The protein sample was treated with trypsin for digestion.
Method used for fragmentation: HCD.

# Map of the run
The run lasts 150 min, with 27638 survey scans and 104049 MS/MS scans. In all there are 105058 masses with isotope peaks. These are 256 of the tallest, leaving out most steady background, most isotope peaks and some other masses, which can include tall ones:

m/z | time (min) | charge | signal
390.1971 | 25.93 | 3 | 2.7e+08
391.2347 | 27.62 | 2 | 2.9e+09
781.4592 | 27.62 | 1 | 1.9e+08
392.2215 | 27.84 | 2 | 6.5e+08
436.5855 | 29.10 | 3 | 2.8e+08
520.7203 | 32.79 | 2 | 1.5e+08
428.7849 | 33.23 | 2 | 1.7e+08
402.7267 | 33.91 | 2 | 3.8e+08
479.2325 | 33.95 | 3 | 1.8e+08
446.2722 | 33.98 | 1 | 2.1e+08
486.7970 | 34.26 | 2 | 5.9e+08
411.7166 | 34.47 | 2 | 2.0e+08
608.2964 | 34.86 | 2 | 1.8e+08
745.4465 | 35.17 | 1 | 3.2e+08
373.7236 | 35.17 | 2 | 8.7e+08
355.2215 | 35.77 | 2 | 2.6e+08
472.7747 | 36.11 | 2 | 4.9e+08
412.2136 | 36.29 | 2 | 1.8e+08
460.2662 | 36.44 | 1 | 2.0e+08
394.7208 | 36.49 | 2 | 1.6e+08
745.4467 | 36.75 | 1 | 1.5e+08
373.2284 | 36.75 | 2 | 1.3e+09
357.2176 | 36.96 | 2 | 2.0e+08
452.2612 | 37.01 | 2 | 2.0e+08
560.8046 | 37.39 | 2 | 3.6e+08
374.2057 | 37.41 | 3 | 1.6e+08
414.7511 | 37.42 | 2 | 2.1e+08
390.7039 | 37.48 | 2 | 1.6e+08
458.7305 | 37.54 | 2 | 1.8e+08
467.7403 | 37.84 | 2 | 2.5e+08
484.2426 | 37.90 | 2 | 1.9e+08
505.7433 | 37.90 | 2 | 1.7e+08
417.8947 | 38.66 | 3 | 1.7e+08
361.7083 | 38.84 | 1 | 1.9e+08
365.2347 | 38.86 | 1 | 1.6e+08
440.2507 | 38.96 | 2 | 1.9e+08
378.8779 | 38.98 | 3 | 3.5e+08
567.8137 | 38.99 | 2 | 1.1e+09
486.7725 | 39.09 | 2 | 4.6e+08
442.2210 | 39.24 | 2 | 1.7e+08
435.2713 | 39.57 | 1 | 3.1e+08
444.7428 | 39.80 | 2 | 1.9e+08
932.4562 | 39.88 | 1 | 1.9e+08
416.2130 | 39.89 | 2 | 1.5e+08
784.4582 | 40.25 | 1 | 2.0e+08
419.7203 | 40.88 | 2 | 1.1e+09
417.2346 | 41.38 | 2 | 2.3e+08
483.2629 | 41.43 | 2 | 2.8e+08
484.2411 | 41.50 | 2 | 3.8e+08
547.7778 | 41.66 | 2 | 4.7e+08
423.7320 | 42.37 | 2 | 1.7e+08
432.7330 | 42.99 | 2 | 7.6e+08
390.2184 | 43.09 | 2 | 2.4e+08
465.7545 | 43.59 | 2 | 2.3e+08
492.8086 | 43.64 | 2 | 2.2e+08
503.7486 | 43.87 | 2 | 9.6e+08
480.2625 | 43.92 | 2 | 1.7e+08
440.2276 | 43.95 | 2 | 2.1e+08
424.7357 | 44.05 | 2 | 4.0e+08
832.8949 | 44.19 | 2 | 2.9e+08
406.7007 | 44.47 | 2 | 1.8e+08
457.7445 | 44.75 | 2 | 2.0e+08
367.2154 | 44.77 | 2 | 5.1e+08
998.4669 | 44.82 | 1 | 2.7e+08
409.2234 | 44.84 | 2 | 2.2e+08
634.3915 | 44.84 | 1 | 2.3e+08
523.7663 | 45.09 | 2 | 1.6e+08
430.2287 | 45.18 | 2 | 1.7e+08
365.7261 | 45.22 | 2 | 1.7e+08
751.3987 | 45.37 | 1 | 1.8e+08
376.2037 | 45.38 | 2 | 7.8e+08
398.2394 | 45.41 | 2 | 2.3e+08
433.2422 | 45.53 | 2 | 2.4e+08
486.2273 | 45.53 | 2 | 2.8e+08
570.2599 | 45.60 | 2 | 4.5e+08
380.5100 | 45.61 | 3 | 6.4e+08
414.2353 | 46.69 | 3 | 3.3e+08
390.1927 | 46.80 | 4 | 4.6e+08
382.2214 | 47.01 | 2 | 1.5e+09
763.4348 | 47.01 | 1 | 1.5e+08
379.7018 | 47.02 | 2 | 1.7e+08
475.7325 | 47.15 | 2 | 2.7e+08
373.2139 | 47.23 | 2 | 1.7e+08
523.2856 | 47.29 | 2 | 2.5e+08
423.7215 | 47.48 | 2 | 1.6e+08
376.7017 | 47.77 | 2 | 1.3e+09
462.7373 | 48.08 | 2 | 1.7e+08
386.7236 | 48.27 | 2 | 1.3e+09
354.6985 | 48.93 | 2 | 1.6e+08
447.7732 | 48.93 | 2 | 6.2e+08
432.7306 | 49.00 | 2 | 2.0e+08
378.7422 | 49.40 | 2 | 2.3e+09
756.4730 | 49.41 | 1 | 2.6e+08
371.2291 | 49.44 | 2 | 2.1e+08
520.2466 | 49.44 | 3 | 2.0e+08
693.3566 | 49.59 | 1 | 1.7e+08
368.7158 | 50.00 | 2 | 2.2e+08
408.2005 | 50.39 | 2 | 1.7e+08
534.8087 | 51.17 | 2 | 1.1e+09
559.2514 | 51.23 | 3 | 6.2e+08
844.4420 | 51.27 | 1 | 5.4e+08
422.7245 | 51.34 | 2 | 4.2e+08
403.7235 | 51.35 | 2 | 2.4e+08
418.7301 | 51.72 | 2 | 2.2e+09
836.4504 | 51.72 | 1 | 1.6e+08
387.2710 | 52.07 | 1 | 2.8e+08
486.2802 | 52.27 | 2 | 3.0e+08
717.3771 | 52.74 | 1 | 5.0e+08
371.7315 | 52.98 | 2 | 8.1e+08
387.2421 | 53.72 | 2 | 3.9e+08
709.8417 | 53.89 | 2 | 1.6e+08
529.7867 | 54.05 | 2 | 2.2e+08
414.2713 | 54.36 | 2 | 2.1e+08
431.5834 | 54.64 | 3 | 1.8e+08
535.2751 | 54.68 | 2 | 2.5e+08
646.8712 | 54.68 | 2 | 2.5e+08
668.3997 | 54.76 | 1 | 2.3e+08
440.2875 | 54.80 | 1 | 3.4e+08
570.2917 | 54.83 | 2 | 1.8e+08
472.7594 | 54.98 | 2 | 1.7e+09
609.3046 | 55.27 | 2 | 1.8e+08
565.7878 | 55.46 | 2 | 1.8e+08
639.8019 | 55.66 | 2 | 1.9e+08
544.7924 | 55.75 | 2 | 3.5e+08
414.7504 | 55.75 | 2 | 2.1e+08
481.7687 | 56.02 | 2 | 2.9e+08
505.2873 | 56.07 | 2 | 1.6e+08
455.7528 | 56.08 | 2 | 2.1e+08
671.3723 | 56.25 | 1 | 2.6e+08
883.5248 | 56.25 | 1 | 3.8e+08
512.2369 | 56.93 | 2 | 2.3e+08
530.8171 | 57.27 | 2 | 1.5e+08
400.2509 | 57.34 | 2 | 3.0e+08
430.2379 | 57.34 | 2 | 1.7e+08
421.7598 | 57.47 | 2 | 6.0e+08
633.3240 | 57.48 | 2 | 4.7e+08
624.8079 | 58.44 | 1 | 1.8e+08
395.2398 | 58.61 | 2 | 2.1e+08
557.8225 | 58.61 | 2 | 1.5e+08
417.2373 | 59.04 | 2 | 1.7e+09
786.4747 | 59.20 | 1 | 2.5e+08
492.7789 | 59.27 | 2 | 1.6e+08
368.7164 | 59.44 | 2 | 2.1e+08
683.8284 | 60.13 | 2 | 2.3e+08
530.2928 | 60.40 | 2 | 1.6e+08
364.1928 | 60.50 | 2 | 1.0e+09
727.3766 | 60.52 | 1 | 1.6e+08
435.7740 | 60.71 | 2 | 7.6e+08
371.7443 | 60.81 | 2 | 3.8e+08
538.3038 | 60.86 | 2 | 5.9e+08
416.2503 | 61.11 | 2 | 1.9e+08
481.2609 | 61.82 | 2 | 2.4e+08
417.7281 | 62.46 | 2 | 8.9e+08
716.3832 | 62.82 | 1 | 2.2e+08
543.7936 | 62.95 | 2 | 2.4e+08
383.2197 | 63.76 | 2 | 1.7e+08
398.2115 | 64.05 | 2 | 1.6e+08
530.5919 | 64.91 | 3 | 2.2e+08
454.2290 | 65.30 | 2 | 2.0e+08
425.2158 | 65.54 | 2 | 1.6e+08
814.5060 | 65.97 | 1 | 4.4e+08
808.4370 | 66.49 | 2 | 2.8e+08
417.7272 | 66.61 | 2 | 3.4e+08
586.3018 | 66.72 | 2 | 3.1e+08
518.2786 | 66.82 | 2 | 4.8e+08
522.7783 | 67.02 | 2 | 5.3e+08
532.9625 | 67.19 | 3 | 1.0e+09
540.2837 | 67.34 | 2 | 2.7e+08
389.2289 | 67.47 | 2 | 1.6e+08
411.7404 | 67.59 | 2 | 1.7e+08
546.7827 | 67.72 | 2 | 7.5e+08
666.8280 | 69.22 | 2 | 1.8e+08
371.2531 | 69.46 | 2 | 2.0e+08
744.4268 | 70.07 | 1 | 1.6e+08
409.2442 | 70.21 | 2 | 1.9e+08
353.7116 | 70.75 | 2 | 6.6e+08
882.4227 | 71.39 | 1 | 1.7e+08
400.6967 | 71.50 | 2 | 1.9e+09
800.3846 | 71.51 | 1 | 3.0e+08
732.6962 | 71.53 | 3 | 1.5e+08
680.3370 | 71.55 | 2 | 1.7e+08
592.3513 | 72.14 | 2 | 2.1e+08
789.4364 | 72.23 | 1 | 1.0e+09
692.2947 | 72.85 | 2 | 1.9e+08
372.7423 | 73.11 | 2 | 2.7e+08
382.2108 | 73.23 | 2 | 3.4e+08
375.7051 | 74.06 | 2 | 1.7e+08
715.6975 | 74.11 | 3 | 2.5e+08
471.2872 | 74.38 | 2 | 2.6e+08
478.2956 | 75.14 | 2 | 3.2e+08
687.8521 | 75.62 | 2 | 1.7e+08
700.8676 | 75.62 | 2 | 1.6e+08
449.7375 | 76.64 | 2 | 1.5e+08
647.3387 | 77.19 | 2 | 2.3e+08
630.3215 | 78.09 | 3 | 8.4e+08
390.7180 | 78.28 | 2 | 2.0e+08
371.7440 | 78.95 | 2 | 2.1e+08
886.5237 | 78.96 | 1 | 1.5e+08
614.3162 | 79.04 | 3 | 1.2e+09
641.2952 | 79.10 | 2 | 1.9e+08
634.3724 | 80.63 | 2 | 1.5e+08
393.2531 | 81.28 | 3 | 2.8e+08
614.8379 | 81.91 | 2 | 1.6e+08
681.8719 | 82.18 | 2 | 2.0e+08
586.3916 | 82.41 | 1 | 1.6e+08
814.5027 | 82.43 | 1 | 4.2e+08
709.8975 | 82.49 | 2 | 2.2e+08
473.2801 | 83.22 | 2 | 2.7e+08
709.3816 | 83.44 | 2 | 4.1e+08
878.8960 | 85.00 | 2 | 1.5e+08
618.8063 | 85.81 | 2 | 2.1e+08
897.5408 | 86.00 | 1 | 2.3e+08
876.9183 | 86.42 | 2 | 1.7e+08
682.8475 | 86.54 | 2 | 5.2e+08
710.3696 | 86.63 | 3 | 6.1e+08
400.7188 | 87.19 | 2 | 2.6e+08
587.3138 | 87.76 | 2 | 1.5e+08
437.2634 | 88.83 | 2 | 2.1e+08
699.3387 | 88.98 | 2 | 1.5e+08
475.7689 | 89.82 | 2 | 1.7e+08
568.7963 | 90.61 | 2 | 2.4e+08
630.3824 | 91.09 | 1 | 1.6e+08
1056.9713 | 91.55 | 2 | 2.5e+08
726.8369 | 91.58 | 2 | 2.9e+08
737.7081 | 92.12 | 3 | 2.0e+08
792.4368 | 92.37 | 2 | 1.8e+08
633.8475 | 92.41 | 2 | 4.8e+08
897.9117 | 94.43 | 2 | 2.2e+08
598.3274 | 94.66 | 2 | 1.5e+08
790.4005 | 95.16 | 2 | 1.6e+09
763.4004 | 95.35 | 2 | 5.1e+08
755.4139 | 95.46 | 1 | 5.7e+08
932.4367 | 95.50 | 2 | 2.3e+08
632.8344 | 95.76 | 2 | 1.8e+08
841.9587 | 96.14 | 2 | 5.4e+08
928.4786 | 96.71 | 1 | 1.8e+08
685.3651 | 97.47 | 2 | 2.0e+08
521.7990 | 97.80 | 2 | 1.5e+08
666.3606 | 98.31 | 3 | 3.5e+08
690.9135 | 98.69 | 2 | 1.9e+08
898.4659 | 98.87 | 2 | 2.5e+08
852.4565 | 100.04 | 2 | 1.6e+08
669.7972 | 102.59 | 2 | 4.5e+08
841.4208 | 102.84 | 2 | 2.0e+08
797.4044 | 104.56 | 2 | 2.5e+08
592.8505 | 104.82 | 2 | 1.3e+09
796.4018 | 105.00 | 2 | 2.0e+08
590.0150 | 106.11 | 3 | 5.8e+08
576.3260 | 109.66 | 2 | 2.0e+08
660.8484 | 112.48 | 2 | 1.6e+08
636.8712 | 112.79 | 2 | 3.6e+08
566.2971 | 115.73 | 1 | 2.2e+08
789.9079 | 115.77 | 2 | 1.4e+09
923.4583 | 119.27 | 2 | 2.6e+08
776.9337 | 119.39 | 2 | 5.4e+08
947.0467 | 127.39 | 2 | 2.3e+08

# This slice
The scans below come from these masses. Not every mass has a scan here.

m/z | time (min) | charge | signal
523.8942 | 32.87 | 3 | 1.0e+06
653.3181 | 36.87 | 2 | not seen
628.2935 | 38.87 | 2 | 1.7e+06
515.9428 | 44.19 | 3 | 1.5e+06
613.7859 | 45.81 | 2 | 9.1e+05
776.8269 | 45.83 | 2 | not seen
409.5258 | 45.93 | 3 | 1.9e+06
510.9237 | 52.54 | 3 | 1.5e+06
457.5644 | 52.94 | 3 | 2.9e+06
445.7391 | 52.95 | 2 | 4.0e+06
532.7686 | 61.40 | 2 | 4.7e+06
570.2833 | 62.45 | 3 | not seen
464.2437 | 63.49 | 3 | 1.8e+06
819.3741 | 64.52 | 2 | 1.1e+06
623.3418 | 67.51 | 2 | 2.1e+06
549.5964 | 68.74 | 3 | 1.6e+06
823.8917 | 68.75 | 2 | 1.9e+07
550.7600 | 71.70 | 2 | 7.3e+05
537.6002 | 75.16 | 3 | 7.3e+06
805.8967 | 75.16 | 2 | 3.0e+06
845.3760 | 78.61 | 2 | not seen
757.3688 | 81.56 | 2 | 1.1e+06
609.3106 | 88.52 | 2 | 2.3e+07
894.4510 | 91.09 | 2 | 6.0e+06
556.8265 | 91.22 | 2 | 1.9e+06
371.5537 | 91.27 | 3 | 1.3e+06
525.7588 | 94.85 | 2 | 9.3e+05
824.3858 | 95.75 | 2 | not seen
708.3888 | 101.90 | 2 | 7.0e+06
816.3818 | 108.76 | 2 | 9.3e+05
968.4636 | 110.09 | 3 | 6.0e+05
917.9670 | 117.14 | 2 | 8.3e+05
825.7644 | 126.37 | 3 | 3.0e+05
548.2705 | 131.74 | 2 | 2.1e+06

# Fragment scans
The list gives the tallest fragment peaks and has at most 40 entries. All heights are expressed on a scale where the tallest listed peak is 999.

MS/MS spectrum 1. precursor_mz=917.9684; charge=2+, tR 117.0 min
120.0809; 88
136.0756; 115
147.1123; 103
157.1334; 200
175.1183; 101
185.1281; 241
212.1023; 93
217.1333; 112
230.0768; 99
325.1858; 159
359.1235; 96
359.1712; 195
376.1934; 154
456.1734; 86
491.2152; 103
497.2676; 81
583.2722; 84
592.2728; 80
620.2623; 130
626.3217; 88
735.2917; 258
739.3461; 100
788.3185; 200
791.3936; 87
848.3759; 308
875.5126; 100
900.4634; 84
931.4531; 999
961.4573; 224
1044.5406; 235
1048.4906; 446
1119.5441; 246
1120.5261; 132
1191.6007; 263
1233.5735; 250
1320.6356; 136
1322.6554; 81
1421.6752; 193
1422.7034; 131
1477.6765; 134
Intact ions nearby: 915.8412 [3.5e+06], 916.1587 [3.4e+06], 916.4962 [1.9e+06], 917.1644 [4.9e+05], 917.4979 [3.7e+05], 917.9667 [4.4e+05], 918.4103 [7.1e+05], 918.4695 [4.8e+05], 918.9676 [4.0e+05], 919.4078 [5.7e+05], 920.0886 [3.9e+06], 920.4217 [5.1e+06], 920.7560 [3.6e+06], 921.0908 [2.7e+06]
Suggested sequence: ALASATEFLPELNEAMK
Certainty: 99%
Matched peaks:
mz,ion
931.45,y8
1191.60,y10
185.13,b2
1044.54,y9
157.13,a2
1421.68,y12
325.19,b4-18
1320.64,y11
147.11,y1
120.08,imm(F)
626.32,b7-18
791.39,b8
583.27,internal PELNE
497.27,b6-18
592.27,y5

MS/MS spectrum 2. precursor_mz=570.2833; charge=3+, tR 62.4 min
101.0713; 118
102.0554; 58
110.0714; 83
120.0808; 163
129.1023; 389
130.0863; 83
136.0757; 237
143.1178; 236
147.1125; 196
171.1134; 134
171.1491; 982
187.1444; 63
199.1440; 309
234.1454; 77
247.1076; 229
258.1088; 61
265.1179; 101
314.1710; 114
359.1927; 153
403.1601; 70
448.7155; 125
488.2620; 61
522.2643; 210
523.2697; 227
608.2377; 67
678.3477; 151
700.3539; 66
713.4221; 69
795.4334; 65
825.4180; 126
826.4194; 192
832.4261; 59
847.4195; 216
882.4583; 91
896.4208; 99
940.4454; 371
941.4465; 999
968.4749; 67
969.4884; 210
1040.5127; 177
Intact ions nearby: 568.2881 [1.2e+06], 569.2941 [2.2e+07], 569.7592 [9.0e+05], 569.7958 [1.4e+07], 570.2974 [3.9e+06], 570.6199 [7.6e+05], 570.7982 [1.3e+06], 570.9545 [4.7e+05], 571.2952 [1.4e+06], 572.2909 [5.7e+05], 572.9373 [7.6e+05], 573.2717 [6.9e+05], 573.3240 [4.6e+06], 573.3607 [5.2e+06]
Suggested sequence: EYQEAIKPVEYPDK
Certainty: 90%
Matched peaks:
mz,ion
129.10,y1-18
136.08,imm(Y)
847.42,y7
147.11,y1
359.19,y3
101.07,imm(Q)
265.12,a2
130.09,y1-17
403.16,b3-18
700.35,y12-17(2+)
488.26,y8(2+)
102.06,a1

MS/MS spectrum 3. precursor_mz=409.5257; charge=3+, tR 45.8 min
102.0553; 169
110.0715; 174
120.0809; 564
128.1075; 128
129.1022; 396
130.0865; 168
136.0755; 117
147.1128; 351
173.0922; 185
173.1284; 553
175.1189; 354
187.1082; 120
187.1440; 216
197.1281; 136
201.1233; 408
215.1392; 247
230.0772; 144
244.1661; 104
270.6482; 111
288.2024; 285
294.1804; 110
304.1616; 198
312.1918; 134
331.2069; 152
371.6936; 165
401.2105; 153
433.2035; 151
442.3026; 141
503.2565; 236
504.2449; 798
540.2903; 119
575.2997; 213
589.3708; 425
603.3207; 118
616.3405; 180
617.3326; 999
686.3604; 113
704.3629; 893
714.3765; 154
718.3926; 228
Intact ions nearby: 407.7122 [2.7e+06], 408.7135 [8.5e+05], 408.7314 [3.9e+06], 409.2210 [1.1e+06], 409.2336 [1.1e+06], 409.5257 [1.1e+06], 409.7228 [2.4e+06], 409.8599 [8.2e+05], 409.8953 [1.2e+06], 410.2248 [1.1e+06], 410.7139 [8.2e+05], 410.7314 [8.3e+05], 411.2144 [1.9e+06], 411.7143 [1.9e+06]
Suggested sequence: AEEEDLHDLR
Certainty: 90%
Matched peaks:
mz,ion
175.12,y1
288.20,y2
173.09,a2
110.07,imm(H)
102.06,imm(E)
540.29,y4
270.65,y4(2+)

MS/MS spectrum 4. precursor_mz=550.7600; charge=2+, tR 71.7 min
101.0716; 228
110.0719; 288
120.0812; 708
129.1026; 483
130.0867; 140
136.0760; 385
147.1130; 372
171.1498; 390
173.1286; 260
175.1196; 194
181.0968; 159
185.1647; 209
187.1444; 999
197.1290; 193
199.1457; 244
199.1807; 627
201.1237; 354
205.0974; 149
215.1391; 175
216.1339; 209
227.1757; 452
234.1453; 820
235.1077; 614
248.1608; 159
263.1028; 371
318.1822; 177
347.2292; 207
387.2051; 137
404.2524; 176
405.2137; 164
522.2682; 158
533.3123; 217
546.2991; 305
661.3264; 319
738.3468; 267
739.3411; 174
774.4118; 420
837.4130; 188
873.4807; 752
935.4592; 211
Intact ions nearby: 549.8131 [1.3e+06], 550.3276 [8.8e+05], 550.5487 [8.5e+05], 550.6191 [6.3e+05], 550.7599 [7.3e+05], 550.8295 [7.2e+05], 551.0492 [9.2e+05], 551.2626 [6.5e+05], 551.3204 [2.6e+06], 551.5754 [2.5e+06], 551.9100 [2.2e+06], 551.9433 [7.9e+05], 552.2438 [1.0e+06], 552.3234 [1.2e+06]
Suggested sequence: DFVFNNDTK picked at isotope +1
Certainty: 80%
Matched peaks:
mz,ion
120.08,imm(F)
235.11,a2
129.10,y1-18
147.11,y1
263.10,b2
738.35,y6
837.41,y7
248.16,y2
130.09,y1-17

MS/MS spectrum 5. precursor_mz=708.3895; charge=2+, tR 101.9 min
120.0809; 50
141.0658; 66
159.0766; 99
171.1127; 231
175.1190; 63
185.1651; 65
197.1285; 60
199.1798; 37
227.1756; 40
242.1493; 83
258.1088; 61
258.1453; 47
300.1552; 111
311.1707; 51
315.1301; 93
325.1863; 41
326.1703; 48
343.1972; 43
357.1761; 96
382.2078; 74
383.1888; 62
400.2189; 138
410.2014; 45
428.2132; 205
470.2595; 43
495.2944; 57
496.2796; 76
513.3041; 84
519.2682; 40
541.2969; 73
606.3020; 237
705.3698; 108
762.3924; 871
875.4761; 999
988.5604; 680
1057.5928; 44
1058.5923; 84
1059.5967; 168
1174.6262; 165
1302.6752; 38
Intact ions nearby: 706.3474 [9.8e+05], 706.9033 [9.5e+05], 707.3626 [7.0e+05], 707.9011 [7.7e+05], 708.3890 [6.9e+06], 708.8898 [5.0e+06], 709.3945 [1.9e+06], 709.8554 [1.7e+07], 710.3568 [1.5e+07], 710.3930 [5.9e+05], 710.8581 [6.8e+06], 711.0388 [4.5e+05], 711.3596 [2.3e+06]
Suggested sequence: GEALVALGQPPHAR
Certainty: 35%
Close rivals: GEAVLALGQPPHAR 30%
Matched peaks under the best match:
mz,ion
875.48,y8
762.39,y7
171.11,internal VA
705.37,y6
159.08,a2
513.30,a6
242.15,internal ALG
541.30,b6
175.12,y1
258.11,b3
470.26,b5

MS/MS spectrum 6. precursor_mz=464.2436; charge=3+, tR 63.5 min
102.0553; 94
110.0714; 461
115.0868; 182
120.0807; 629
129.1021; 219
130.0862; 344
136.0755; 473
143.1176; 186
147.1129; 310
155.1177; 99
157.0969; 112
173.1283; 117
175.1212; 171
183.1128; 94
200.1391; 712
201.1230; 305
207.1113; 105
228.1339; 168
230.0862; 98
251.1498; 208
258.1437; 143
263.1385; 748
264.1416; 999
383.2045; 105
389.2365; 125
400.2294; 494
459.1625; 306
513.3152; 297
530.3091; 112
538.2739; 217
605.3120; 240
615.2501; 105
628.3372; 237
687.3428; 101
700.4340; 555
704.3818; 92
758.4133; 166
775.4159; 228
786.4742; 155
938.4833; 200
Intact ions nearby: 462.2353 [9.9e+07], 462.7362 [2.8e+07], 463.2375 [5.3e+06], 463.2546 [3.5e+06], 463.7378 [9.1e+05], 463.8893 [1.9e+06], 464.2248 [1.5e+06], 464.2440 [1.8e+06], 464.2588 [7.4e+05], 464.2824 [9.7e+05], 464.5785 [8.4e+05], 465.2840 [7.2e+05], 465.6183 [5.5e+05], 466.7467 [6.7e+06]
Suggested sequence: TTLHYAVSELEK
Certainty: 99%
Matched peaks:
mz,ion
136.08,imm(Y)
110.07,imm(H)
130.09,y1-17
147.11,y1
605.31,y5
775.42,y7
129.10,y1-18
538.27,y9(2+)
938.48,y8
258.14,y2-18
389.24,y3
687.34,b6
102.06,imm(E)
704.38,y6

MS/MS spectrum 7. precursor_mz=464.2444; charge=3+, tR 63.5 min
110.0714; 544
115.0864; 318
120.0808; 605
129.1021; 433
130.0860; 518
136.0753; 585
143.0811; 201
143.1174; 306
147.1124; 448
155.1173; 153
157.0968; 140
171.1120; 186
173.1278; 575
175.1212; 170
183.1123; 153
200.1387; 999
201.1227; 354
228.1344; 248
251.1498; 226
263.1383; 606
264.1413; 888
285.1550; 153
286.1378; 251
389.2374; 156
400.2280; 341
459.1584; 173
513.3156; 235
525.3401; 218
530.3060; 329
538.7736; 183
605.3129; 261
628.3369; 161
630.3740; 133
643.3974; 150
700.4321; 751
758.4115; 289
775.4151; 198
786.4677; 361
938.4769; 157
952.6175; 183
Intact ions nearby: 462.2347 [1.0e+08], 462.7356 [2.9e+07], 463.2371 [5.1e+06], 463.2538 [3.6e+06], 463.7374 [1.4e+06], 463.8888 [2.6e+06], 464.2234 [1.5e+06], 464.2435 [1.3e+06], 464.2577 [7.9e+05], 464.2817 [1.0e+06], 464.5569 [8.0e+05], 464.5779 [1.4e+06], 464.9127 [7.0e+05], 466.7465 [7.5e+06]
Same precursor as scan 6 and at about the same time. The peaks in common include scan 6's y1, y3, y5, y7 and y8.
Suggested sequence: TTLHYAVSELEK
Certainty: 90%
Matched peaks:
mz,ion
136.08,imm(Y)
110.07,imm(H)
130.09,y1-17
147.11,y1
129.10,y1-18
605.31,y5
775.42,y7
938.48,y8
389.24,y3

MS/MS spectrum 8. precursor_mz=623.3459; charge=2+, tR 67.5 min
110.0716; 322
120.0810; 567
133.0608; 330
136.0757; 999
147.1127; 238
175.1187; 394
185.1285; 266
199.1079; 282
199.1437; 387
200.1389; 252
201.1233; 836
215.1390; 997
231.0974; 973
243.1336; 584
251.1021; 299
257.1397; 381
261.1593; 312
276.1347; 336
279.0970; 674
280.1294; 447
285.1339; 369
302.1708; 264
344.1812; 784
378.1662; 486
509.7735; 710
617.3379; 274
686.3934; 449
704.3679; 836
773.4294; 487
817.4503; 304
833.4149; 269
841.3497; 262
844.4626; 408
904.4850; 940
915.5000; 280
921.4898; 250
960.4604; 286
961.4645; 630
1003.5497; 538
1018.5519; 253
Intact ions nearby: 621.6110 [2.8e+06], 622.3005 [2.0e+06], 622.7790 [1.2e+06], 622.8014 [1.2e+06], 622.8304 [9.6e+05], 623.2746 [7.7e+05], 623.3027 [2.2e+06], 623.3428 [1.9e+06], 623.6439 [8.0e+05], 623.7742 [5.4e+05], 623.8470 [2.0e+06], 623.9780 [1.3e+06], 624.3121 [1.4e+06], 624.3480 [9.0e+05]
Suggested sequence: EIVSLSNQVTR
Certainty: 99%
Matched peaks:
mz,ion
215.14,a2
904.49,y8
704.37,y6
243.13,b2
1003.55,y9
175.12,y1
817.45,y7
617.34,y5

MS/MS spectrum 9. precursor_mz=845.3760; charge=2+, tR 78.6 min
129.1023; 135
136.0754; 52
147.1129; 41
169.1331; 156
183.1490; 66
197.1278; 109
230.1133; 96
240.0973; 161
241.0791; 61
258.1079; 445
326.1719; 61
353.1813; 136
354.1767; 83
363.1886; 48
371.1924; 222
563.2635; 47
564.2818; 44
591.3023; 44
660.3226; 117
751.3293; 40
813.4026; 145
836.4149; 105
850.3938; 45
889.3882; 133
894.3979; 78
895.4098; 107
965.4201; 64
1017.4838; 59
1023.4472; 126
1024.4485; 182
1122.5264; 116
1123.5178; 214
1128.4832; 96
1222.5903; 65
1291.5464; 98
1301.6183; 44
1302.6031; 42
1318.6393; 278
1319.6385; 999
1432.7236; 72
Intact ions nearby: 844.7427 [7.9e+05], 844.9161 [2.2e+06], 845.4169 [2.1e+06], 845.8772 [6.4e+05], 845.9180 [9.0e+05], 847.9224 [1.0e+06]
Suggested sequence: GVNGAYYDVC[Carbamidomethyl]SDIEK
Certainty: 90%
Matched peaks:
mz,ion
129.10,a2
1291.55,y10
1128.48,y9
965.42,y8
136.08,imm(Y)
850.39,y7
591.30,y5
147.11,y1
751.33,y6

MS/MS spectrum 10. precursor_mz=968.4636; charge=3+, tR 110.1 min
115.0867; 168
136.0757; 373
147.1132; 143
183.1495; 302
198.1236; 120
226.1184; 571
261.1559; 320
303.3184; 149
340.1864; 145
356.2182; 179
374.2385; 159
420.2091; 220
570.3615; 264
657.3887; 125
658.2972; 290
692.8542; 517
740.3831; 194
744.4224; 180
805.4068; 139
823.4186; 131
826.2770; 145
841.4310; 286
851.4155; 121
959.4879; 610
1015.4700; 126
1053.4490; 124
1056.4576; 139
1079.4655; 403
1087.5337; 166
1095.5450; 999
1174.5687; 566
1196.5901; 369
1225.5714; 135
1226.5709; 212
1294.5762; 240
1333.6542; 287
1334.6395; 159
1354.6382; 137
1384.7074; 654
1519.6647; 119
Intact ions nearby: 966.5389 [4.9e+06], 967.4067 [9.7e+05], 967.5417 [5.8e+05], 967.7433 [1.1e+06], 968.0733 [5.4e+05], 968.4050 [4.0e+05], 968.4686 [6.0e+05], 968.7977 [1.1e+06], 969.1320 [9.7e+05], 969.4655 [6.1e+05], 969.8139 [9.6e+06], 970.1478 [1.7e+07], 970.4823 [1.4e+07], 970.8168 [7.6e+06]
Suggested sequence: FGYPFSPNDPTAPQPISNNDSSPVLGGK
Certainty: 90%
Matched peaks:
mz,ion
1384.71,y14
1174.57,y12
692.85,y14(2+)
136.08,imm(Y)
261.16,y3
841.43,y9-18
570.36,y6
1294.58,b12
744.42,y8
1087.53,y11
374.24,y4
147.11,y1
805.41,y16(2+)
657.39,y7
1519.66,b14

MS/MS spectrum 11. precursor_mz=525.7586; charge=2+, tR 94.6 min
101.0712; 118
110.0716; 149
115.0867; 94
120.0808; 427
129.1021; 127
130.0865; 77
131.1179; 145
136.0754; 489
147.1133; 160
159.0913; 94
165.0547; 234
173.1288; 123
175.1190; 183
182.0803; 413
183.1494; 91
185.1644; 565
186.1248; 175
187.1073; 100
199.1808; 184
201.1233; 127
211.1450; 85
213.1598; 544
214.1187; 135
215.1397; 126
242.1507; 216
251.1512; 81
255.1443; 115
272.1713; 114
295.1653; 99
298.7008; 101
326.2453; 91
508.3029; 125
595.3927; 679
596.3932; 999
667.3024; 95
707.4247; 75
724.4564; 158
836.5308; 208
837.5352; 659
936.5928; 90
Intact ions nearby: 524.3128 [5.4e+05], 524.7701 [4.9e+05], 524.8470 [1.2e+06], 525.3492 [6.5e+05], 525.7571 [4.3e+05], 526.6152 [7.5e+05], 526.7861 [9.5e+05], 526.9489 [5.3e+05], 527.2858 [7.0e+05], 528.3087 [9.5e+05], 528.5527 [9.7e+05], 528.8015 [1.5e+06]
Suggested sequence: none found

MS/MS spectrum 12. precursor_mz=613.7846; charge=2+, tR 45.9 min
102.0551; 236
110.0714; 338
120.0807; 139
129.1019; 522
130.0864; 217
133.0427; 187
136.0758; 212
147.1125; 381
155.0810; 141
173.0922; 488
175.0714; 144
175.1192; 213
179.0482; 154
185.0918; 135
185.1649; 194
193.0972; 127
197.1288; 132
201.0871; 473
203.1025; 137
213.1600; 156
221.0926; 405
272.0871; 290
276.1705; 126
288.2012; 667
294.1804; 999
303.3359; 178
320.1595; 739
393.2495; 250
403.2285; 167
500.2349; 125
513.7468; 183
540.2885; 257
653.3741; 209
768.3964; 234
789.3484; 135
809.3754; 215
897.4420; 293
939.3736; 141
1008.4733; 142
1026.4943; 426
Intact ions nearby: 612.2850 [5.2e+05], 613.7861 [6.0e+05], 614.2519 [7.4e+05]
Same neutral mass as scan 3, in a different charge state and at about the same time. Recurring here: scan 3's y1, y2 and y4.
Suggested sequence: AEEEDLHDLR
Certainty: 99%
Matched peaks:
mz,ion
288.20,y2
173.09,a2
201.09,b2
1026.49,y8
110.07,imm(H)
897.44,y7
540.29,y4
102.06,imm(E)
768.40,y6
175.12,y1
653.37,y5
513.75,y8(2+)
403.23,y3
1008.47,y8-18
939.37,b8

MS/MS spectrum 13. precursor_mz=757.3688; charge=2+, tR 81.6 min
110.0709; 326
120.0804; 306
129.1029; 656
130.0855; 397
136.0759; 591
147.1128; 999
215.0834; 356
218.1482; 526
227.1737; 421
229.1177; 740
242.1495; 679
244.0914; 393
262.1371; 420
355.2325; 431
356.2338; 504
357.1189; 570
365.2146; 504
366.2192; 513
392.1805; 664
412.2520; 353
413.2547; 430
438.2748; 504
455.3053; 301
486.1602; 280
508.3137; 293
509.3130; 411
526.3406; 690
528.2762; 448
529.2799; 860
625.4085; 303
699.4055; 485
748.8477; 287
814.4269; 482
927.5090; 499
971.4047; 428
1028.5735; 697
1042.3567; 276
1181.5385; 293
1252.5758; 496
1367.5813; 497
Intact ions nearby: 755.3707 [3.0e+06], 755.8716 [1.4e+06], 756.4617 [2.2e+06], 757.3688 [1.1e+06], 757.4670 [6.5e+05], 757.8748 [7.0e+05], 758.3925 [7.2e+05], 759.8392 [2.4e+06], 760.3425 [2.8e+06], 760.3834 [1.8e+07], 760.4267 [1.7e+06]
Suggested sequence: C[Pyro-carbamidomethyl]VNETLDRPLADK
Certainty: 70%
Matched peaks:
mz,ion
147.11,y1
1028.57,y9
357.12,b3
438.27,internal RPLA
927.51,y8
1252.58,b11
699.41,y6
814.43,y7
971.40,b8
262.14,y2
130.09,y1-17
215.08,a2
1181.54,b10
748.85,precursor-17(2+)
486.16,b4

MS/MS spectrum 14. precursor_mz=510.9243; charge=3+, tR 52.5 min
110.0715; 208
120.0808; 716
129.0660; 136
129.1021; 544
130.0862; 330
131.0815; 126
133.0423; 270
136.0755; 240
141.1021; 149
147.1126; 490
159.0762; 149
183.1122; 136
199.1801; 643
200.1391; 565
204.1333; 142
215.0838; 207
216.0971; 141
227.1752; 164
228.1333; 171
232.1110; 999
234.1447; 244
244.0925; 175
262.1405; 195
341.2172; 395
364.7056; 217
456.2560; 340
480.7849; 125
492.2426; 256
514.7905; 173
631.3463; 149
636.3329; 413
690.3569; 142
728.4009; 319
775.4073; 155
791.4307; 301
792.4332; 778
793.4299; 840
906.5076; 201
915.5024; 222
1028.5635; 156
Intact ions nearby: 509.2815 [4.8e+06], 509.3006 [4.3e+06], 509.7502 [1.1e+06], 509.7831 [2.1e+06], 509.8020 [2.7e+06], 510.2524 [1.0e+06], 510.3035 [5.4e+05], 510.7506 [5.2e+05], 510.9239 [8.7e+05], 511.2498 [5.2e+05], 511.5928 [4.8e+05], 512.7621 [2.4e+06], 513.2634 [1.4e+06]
Suggested sequence: C[Carbamidomethyl]VNETLDRPLADK
Certainty: 90%
Matched peaks:
mz,ion
232.11,a2
129.10,y1-18
147.11,y1
636.33,y11(2+)
130.09,y1-17
133.04,a1
262.14,y2
514.79,y9(2+)
1028.56,y9

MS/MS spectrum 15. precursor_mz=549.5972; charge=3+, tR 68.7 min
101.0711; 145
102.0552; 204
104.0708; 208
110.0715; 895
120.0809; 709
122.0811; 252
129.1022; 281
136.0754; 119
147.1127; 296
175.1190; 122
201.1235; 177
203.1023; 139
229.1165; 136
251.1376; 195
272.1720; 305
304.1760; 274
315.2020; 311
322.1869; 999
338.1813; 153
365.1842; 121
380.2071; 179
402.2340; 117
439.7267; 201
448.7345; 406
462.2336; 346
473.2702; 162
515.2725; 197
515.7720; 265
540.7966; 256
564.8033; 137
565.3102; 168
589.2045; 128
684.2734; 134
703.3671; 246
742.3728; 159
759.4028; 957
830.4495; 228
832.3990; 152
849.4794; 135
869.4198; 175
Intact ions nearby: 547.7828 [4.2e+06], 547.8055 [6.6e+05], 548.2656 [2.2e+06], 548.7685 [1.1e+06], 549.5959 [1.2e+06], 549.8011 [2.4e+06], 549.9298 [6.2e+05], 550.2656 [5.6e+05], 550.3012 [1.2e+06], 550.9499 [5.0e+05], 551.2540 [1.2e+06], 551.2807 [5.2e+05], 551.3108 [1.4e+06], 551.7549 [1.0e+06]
Suggested sequence: TEQDDILETEASPAK
Certainty: 99%
Matched peaks:
mz,ion
315.20,y3
147.11,y1
129.10,y1-18
703.37,y7
102.06,imm(E)
201.12,y2-17
473.27,y5
832.40,y8
101.07,imm(Q)
203.10,a2
589.20,b5
402.23,y4

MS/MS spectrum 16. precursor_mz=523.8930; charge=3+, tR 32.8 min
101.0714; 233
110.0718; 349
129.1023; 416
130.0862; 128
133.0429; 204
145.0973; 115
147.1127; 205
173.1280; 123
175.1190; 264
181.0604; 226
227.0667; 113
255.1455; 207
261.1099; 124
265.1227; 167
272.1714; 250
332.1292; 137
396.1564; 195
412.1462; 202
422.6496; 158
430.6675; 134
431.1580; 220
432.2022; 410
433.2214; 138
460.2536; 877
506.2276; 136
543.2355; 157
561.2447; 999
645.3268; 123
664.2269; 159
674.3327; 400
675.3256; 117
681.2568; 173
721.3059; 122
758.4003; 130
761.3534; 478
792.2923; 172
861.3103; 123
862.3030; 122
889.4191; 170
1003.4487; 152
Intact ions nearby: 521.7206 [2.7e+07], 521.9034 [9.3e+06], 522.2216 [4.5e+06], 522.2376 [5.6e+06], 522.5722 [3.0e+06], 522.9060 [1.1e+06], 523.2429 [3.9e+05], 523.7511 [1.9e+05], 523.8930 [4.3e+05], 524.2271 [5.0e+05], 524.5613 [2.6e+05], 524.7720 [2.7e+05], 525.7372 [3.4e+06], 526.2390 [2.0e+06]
Suggested sequence: QDADHNQSIEC[Carbamidomethyl]PR
Certainty: 99%
Matched peaks:
mz,ion
561.24,y4
761.35,y6
432.20,y3
674.33,y5
110.07,imm(H)
175.12,y1
272.17,y2
101.07,a1
255.15,y2-17
133.04,imm(C(cam))
412.15,b4-18
396.16,b7-18(2+)
681.26,b6
792.29,b7-17
889.42,y7
664.23,b6-17
543.24,y4-18
332.13,b6-18(2+)
721.31,y12(2+)
227.07,b2-17

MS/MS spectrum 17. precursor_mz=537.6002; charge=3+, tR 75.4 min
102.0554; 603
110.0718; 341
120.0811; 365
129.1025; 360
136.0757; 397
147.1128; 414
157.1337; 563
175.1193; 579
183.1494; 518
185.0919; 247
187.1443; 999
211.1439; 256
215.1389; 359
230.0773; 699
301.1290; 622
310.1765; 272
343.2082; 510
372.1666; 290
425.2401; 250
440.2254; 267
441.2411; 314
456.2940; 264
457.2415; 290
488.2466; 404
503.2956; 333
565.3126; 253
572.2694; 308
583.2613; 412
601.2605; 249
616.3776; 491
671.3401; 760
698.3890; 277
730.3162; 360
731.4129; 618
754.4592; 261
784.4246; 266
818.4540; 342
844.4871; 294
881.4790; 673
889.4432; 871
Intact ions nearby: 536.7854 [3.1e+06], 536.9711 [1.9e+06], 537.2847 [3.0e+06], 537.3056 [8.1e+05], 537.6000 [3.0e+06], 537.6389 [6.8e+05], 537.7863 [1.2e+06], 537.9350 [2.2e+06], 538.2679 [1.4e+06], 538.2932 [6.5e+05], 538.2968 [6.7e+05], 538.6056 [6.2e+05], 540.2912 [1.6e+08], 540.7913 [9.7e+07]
Suggested sequence: YHAQTEPIVDFYK
Certainty: 99%
Matched peaks:
mz,ion
671.34,y5
881.48,y7
301.13,b2
102.06,imm(E)
147.11,y1
583.26,b5-18
136.08,imm(Y)
120.08,imm(F)
129.10,y1-18
730.32,b6
110.07,imm(H)
441.24,y7(2+)
572.27,y4
372.17,b3
457.24,y3
310.18,y2
784.42,y6
425.24,internal PIVD

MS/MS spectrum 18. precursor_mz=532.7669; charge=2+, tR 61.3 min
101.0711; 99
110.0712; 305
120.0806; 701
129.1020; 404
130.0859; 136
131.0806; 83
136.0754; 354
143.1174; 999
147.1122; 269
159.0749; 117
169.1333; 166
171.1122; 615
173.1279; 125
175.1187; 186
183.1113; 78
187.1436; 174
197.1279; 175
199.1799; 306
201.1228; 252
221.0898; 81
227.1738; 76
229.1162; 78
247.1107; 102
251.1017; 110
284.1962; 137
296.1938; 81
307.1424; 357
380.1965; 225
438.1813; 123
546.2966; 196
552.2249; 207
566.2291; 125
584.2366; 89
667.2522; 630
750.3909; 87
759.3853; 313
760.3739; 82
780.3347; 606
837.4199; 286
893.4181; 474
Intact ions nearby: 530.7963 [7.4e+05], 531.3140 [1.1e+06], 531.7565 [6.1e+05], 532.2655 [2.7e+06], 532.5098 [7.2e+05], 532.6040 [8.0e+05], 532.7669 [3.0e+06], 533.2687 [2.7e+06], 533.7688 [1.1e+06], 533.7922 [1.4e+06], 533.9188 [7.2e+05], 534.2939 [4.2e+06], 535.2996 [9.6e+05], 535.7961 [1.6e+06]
Suggested sequence: SAFPADESLK
Certainty: 50%
Matched peaks:
mz,ion
120.08,imm(F)
129.10,y1-18
759.39,y7
147.11,y1
380.20,y7(2+)
130.09,y1-17
159.07,b2
131.08,a2

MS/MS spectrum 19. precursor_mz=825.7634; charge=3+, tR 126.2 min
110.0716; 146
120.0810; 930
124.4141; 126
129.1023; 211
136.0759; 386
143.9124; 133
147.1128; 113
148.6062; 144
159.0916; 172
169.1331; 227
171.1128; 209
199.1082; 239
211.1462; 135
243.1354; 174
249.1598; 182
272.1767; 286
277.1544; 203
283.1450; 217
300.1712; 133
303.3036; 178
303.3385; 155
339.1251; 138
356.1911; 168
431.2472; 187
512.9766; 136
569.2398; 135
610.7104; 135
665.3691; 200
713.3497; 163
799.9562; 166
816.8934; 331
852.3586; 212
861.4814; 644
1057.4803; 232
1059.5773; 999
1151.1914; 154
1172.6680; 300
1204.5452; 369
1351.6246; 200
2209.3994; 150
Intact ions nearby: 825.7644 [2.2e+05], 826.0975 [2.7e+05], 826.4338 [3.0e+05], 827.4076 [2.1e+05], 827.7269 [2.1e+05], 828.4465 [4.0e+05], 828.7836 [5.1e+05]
Suggested sequence: IENEQVETNFVLPTPVTLNW[Trp->Kynurenin]K
Certainty: 35%
Matched peaks:
mz,ion
1059.58,y9
120.08,imm(F)
861.48,y7
1204.55,b10
1172.67,y10
199.11,internal PT
1057.48,b9
129.10,y1-18
171.11,internal PT-28
665.37,y5
431.25,y7(2+)
243.14,b2
159.09,imm(W)
713.35,b6
211.15,internal LP
147.11,y1

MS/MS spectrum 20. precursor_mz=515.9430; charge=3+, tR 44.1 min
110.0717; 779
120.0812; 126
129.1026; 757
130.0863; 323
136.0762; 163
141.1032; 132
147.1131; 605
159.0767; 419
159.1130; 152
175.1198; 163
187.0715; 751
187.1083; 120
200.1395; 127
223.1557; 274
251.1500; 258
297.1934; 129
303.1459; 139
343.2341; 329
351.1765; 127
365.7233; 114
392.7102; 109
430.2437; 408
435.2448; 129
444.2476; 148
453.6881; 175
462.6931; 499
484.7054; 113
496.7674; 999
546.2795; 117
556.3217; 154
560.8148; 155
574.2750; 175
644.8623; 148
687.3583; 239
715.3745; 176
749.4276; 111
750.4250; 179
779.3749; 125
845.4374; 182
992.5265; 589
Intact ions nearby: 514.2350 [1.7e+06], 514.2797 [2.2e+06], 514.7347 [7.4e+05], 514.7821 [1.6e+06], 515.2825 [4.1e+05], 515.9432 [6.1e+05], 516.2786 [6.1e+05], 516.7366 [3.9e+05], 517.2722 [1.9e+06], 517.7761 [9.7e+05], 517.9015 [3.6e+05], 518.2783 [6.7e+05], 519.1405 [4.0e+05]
Suggested sequence: DAAPAKPPNQGLNPR
Certainty: 90%
Matched peaks:
mz,ion
496.77,y9(2+)
187.07,b2
992.53,y9
159.08,a2
430.24,y12(3+)
175.12,y1
560.81,y10(2+)
556.32,y5
644.86,y12(2+)
297.19,internal PAK

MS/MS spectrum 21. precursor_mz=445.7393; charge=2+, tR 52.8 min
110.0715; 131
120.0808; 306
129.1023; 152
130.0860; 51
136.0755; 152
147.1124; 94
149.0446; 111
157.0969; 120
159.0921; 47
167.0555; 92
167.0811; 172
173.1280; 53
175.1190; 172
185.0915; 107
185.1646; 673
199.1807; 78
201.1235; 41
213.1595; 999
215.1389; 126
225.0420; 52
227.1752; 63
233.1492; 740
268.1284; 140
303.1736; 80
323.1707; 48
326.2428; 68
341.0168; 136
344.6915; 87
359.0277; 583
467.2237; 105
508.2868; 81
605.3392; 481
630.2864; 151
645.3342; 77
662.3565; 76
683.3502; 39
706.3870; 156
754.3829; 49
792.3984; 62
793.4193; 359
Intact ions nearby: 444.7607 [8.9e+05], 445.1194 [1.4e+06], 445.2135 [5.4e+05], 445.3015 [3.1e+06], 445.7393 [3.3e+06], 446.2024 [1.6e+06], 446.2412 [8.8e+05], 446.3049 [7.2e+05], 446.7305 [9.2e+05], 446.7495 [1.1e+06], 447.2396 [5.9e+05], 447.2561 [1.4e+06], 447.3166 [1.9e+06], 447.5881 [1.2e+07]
Suggested sequence: PSTPSFVR
Certainty: 99%
Matched peaks:
mz,ion
605.34,y5
793.42,y7
120.08,imm(F)
175.12,y1
167.08,b2-18
706.39,y6
268.13,b3-18
157.10,a2
185.09,b2
344.69,y6-18(2+)
508.29,y4
303.17,y5(2+)

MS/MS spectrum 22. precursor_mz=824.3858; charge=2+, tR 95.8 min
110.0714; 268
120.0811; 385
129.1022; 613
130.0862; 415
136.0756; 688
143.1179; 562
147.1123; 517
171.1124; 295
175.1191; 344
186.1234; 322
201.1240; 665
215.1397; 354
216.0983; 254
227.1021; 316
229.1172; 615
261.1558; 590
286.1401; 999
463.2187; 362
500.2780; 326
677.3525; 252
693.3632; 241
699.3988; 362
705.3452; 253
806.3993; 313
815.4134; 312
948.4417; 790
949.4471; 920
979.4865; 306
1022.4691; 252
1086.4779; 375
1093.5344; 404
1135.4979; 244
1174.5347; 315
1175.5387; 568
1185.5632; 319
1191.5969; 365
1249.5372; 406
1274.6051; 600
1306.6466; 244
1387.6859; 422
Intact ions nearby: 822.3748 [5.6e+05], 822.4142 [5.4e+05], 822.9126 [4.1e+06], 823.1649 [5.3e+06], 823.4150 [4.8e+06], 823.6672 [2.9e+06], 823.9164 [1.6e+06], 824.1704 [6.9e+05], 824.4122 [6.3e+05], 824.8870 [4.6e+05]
Suggested sequence: DLGIYTDAVM[Oxidation]NEYK
Certainty: 90%
Matched peaks:
mz,ion
286.14,b3
136.08,imm(Y)
201.12,a2
229.12,b2
129.10,y1-18
147.11,y1
130.09,y1-17
1249.54,y10
1086.48,y9
806.40,y7-64

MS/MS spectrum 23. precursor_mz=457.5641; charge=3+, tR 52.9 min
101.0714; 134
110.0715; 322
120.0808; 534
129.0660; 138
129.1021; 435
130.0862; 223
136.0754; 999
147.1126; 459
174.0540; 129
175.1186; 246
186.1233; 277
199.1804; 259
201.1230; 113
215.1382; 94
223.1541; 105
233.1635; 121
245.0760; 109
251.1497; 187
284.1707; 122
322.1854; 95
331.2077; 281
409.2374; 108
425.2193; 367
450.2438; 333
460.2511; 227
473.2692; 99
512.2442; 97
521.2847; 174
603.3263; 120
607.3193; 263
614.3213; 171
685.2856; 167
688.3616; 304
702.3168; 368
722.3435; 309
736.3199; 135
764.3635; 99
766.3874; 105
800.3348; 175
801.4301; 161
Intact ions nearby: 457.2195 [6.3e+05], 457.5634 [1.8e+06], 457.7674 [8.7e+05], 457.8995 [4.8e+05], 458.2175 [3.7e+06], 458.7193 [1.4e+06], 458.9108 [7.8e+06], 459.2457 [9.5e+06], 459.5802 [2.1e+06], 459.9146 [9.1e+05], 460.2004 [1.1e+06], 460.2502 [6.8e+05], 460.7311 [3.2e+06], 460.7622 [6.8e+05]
Suggested sequence: HLAQAQDFEGVR
Certainty: 99%
Matched peaks:
mz,ion
120.08,imm(F)
450.24,b4
110.07,imm(H)
722.34,y6
331.21,y3
607.32,y5
175.12,y1
460.25,y4
251.15,b2
521.28,b5
101.07,imm(Q)
223.15,a2
764.36,b7
322.19,b3

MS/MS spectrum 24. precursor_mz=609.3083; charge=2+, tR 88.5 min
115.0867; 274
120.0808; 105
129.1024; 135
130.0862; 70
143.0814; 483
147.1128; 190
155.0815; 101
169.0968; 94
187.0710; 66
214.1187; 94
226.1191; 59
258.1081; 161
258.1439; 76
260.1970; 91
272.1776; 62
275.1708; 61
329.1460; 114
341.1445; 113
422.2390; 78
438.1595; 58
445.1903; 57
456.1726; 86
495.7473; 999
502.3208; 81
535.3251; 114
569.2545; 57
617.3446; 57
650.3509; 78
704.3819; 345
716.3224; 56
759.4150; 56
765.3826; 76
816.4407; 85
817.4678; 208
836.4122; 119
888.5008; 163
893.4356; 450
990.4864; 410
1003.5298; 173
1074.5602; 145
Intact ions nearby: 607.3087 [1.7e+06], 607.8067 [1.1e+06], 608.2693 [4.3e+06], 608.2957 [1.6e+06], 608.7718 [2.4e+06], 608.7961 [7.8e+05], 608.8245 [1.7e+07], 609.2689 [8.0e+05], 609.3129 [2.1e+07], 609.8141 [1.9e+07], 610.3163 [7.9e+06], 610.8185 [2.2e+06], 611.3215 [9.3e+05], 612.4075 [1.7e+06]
Suggested sequence: GGLPGADDLFQK
Certainty: 99%
Matched peaks:
mz,ion
495.75,y9(2+)
893.44,y8
990.49,y9
147.11,y1
129.10,y1-18
836.41,y7
535.33,y4
341.14,internal PGAD
120.08,imm(F)
155.08,internal PG
456.17,internal PGADD
422.24,y3
650.35,y5
258.14,y2-17
765.38,y6
130.09,y1-17
187.07,internal AD
275.17,y2
226.12,internal PGA
569.25,internal PGADDL

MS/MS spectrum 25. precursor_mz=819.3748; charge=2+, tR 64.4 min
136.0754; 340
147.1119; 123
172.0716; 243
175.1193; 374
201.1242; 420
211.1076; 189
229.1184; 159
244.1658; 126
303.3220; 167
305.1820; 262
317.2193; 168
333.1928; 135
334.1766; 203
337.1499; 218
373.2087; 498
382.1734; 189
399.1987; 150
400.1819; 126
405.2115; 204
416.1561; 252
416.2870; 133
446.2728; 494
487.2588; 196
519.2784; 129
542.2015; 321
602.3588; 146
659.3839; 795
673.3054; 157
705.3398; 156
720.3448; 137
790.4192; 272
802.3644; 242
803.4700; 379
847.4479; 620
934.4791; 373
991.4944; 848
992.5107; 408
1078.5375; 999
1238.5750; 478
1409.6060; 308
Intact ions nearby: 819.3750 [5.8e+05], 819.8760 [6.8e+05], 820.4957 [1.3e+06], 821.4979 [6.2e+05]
Suggested sequence: EVGNC[Carbamidomethyl]SGSGMGGVSALR
Certainty: 99%
Matched peaks:
mz,ion
1078.54,y12
991.49,y11
659.38,y7
847.45,y9
446.27,y4
1238.58,y13
201.12,a2
175.12,y1
934.48,y10
542.20,b5-18
1409.61,y15
790.42,y8
172.07,internal GN
211.11,b2-18
382.17,b4-18
229.12,b2
602.36,y6
400.18,b4

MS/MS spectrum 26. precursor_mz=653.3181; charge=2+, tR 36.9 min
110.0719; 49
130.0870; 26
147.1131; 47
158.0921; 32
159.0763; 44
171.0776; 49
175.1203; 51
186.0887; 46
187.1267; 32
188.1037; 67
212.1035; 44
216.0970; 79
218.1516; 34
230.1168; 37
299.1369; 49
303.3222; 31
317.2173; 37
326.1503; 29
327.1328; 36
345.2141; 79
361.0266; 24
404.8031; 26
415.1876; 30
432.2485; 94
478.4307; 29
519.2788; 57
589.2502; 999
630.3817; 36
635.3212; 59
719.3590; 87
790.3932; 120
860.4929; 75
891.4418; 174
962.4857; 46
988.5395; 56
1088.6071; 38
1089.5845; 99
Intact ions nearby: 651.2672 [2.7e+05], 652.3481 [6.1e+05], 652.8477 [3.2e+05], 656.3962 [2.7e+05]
Suggested sequence: ASANATAAESDVAK
Certainty: 99%
Matched peaks:
mz,ion
891.44,y9
790.39,y8
432.25,y4
719.36,y7
519.28,y5
147.11,y1
962.49,y10
159.08,b2
212.10,b3-18
317.22,y3
230.12,b3
327.13,b4-17
218.15,y2
415.19,b5
326.15,b4-18
130.09,y1-17

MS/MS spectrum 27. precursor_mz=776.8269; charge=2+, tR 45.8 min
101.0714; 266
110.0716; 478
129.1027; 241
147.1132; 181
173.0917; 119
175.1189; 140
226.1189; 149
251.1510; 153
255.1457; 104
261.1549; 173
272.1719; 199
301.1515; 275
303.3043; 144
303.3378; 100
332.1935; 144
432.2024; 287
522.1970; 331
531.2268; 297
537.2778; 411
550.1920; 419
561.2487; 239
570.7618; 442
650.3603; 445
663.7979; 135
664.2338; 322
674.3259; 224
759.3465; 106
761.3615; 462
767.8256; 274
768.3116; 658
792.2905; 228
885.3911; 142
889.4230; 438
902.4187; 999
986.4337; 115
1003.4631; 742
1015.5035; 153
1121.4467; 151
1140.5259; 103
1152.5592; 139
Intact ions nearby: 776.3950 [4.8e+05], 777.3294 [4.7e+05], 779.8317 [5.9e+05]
Compared with scan 16, this peptide measures about 17.02 Da lighter. The peaks in common include that scan's y1, y2, y3, y4, y5, y6 and y7. Shifted by that mass: that scan's b6 to 664.23.
Suggested sequence: [Gln->pyro-Glu]-QDADHNQSIEC[Carbamidomethyl]PR
Certainty: 99%
Matched peaks:
mz,ion
1003.46,y8
768.31,precursor-17(2+)
110.07,imm(H)
761.36,y6
570.76,y9(2+)
889.42,y7
550.19,b5
522.20,a5
664.23,b6
432.20,y3
767.83,precursor-18(2+)
101.07,imm(Q)
561.25,y4
792.29,b7
674.33,y5
272.17,y2
1121.45,b10
175.12,y1
663.80,y11(2+)
986.43,y8-17
255.15,y2-17
1140.53,y9

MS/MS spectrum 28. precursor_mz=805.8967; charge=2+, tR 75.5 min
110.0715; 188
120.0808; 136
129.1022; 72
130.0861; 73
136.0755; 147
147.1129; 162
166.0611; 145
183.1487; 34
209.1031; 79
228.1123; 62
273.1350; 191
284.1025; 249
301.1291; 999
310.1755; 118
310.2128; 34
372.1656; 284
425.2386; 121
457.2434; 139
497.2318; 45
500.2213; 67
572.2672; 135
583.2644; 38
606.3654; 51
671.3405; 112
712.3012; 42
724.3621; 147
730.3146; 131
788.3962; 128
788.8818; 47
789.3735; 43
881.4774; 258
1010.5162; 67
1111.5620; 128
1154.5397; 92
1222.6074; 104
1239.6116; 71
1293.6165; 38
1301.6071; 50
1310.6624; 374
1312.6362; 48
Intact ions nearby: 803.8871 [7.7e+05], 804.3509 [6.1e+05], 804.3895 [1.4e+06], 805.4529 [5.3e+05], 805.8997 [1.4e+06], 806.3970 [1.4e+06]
Same neutral mass as scan 17, in a different charge state and at about the same time. Recurring here: scan 17's b3, b6, y1, y2, y3, y4, y5 and y7.
Suggested sequence: YHAQTEPIVDFYK
Certainty: 99%
Matched peaks:
mz,ion
301.13,b2
1310.66,y11
372.17,b3
881.48,y7
273.14,a2
110.07,imm(H)
147.11,y1
724.36,y12(2+)
136.08,imm(Y)
457.24,y3
120.08,imm(F)
572.27,y4
730.31,b6
1111.56,y9
425.24,internal PIVD
310.18,y2
671.34,y5
1222.61,y10-17
1154.54,b10
209.10,internal HA
130.09,y1-17
129.10,y1-18
1239.61,y10
1010.52,y8
500.22,b4
1301.61,b11
712.30,b6-18
583.26,b5-18
1293.62,y11-17
310.21,internal PIV

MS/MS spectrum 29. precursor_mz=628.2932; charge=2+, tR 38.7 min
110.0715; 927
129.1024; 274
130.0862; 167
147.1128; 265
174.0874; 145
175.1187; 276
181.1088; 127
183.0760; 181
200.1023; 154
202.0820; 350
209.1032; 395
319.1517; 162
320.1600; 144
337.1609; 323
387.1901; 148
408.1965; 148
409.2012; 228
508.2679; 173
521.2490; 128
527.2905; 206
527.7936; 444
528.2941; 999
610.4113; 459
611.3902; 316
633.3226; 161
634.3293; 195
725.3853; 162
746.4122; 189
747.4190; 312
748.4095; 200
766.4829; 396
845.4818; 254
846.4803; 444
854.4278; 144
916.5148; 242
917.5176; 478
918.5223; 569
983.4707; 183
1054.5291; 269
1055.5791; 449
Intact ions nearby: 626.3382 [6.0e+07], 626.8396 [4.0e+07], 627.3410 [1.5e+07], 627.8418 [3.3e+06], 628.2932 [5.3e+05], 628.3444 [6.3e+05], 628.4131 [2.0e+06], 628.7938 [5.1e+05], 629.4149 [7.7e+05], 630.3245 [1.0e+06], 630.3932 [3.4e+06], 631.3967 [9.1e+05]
Suggested sequence: NSAEETTQTFK
Certainty: 90%
Matched peaks:
mz,ion
202.08,b2
129.10,y1-18
147.11,y1
983.47,y8
130.09,y1-17
725.39,y6
174.09,a2
854.43,y7

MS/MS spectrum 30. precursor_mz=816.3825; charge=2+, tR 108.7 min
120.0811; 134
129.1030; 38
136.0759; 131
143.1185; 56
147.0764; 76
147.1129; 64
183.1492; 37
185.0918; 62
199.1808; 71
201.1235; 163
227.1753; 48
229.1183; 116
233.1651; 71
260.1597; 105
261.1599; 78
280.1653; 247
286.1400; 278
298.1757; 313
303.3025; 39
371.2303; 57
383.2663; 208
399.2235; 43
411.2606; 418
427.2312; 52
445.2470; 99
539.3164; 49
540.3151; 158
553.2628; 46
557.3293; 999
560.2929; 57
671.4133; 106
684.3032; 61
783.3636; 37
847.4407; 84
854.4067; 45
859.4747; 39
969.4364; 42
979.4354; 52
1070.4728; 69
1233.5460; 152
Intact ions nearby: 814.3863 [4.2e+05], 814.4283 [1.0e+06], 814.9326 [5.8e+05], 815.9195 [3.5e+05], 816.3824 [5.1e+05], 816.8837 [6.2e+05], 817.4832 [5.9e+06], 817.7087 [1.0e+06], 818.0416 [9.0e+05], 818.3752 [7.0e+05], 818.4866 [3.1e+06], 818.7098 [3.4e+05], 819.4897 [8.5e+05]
Relative to scan 22, the neutral mass is about 16.01 Da lighter. The peaks in common include that scan's b2, b3 and y1. Moved by the same mass: scan 22's y9 to 1070.47, y10 to 1233.55.
Suggested sequence: DLGIYTDAVMNEYK
Certainty: 99%
Matched peaks:
mz,ion
286.14,b3
201.12,a2
1233.55,y10
136.08,imm(Y)
229.12,b2
1070.47,y9
147.11,y1
684.30,y5
371.23,a4
553.26,y4
854.41,y7
399.22,b4
969.44,y8
129.10,y1-18
783.36,y6

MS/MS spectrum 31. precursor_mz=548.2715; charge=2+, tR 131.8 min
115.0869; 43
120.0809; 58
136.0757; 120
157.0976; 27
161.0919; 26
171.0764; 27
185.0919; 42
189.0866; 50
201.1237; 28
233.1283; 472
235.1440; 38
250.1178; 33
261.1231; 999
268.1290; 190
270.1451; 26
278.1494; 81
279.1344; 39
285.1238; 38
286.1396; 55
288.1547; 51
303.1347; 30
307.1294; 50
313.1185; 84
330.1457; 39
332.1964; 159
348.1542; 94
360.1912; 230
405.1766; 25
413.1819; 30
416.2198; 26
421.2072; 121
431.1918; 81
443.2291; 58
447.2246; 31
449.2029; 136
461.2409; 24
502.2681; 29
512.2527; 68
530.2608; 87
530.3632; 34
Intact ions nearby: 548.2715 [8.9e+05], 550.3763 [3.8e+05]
Suggested sequence: M[Oxidation]LVSEIEMK
Certainty: 75%
Matched peaks:
mz,ion
261.12,b2
233.13,a2
360.19,b3
332.20,a3
278.15,y2
447.22,b4
502.27,y4-18

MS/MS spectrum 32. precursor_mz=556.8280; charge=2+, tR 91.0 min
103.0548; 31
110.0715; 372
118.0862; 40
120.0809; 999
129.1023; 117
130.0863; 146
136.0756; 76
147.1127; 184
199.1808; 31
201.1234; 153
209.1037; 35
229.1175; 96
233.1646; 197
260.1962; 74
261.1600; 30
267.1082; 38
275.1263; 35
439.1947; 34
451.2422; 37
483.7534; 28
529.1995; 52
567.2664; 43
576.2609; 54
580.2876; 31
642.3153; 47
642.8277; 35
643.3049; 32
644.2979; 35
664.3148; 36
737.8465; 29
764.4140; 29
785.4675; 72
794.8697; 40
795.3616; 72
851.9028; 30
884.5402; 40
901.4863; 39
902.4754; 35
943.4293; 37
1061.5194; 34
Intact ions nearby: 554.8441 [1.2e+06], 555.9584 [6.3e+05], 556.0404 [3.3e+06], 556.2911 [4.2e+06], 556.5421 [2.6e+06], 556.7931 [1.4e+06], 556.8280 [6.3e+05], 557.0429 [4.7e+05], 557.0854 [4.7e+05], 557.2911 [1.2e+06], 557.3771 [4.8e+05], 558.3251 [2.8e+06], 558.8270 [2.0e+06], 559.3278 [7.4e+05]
Suggested sequence: DLVFQHILK
Certainty: 95%
Matched peaks:
mz,ion
120.08,imm(F)
110.07,imm(H)
147.11,y1
201.12,a2
130.09,y1-17
129.10,y1-18
229.12,b2
260.20,y2
785.47,y6
884.54,y7

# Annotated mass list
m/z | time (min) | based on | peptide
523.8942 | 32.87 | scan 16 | QDADHNQSIEC[Carbamidomethyl]PR
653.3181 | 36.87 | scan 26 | ASANATAAESDVAK
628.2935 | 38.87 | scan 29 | NSAEETTQTFK
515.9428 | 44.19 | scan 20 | DAAPAKPPNQGLNPR
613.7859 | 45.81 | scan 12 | AEEEDLHDLR
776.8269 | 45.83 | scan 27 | [Gln->pyro-Glu]-QDADHNQSIEC[Carbamidomethyl]PR
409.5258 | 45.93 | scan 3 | AEEEDLHDLR
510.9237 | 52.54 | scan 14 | C[Carbamidomethyl]VNETLDRPLADK
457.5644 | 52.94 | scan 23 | HLAQAQDFEGVR
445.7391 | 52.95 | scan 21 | PSTPSFVR
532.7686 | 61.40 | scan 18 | SAFPADESLK (uncertain)
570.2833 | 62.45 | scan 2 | EYQEAIKPVEYPDK
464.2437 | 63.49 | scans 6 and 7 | TTLHYAVSELEK
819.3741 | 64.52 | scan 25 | EVGNC[Carbamidomethyl]SGSGMGGVSALR
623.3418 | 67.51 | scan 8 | EIVSLSNQVTR
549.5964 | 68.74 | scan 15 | TEQDDILETEASPAK
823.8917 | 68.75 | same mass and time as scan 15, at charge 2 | TEQDDILETEASPAK
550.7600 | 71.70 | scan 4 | DFVFNNDTK picked at isotope +1 (uncertain)
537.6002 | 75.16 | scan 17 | YHAQTEPIVDFYK
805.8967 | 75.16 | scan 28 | YHAQTEPIVDFYK
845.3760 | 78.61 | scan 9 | GVNGAYYDVC[Carbamidomethyl]SDIEK
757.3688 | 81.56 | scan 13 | C[Pyro-carbamidomethyl]VNETLDRPLADK (uncertain)
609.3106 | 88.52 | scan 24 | GGLPGADDLFQK
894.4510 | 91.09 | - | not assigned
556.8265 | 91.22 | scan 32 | DLVFQHILK
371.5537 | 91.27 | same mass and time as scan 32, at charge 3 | DLVFQHILK
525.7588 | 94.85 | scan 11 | not assigned
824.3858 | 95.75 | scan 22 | DLGIYTDAVM[Oxidation]NEYK
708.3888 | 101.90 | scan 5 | GEALVALGQPPHAR (only a guess)
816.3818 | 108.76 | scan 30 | DLGIYTDAVMNEYK
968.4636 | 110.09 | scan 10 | FGYPFSPNDPTAPQPISNNDSSPVLGGK
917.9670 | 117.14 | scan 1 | ALASATEFLPELNEAMK
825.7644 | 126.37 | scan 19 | IENEQVETNFVLPTPVTLNW[Trp->Kynurenin]K (only a guess)
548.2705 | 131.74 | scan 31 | M[Oxidation]LVSEIEMK (uncertain)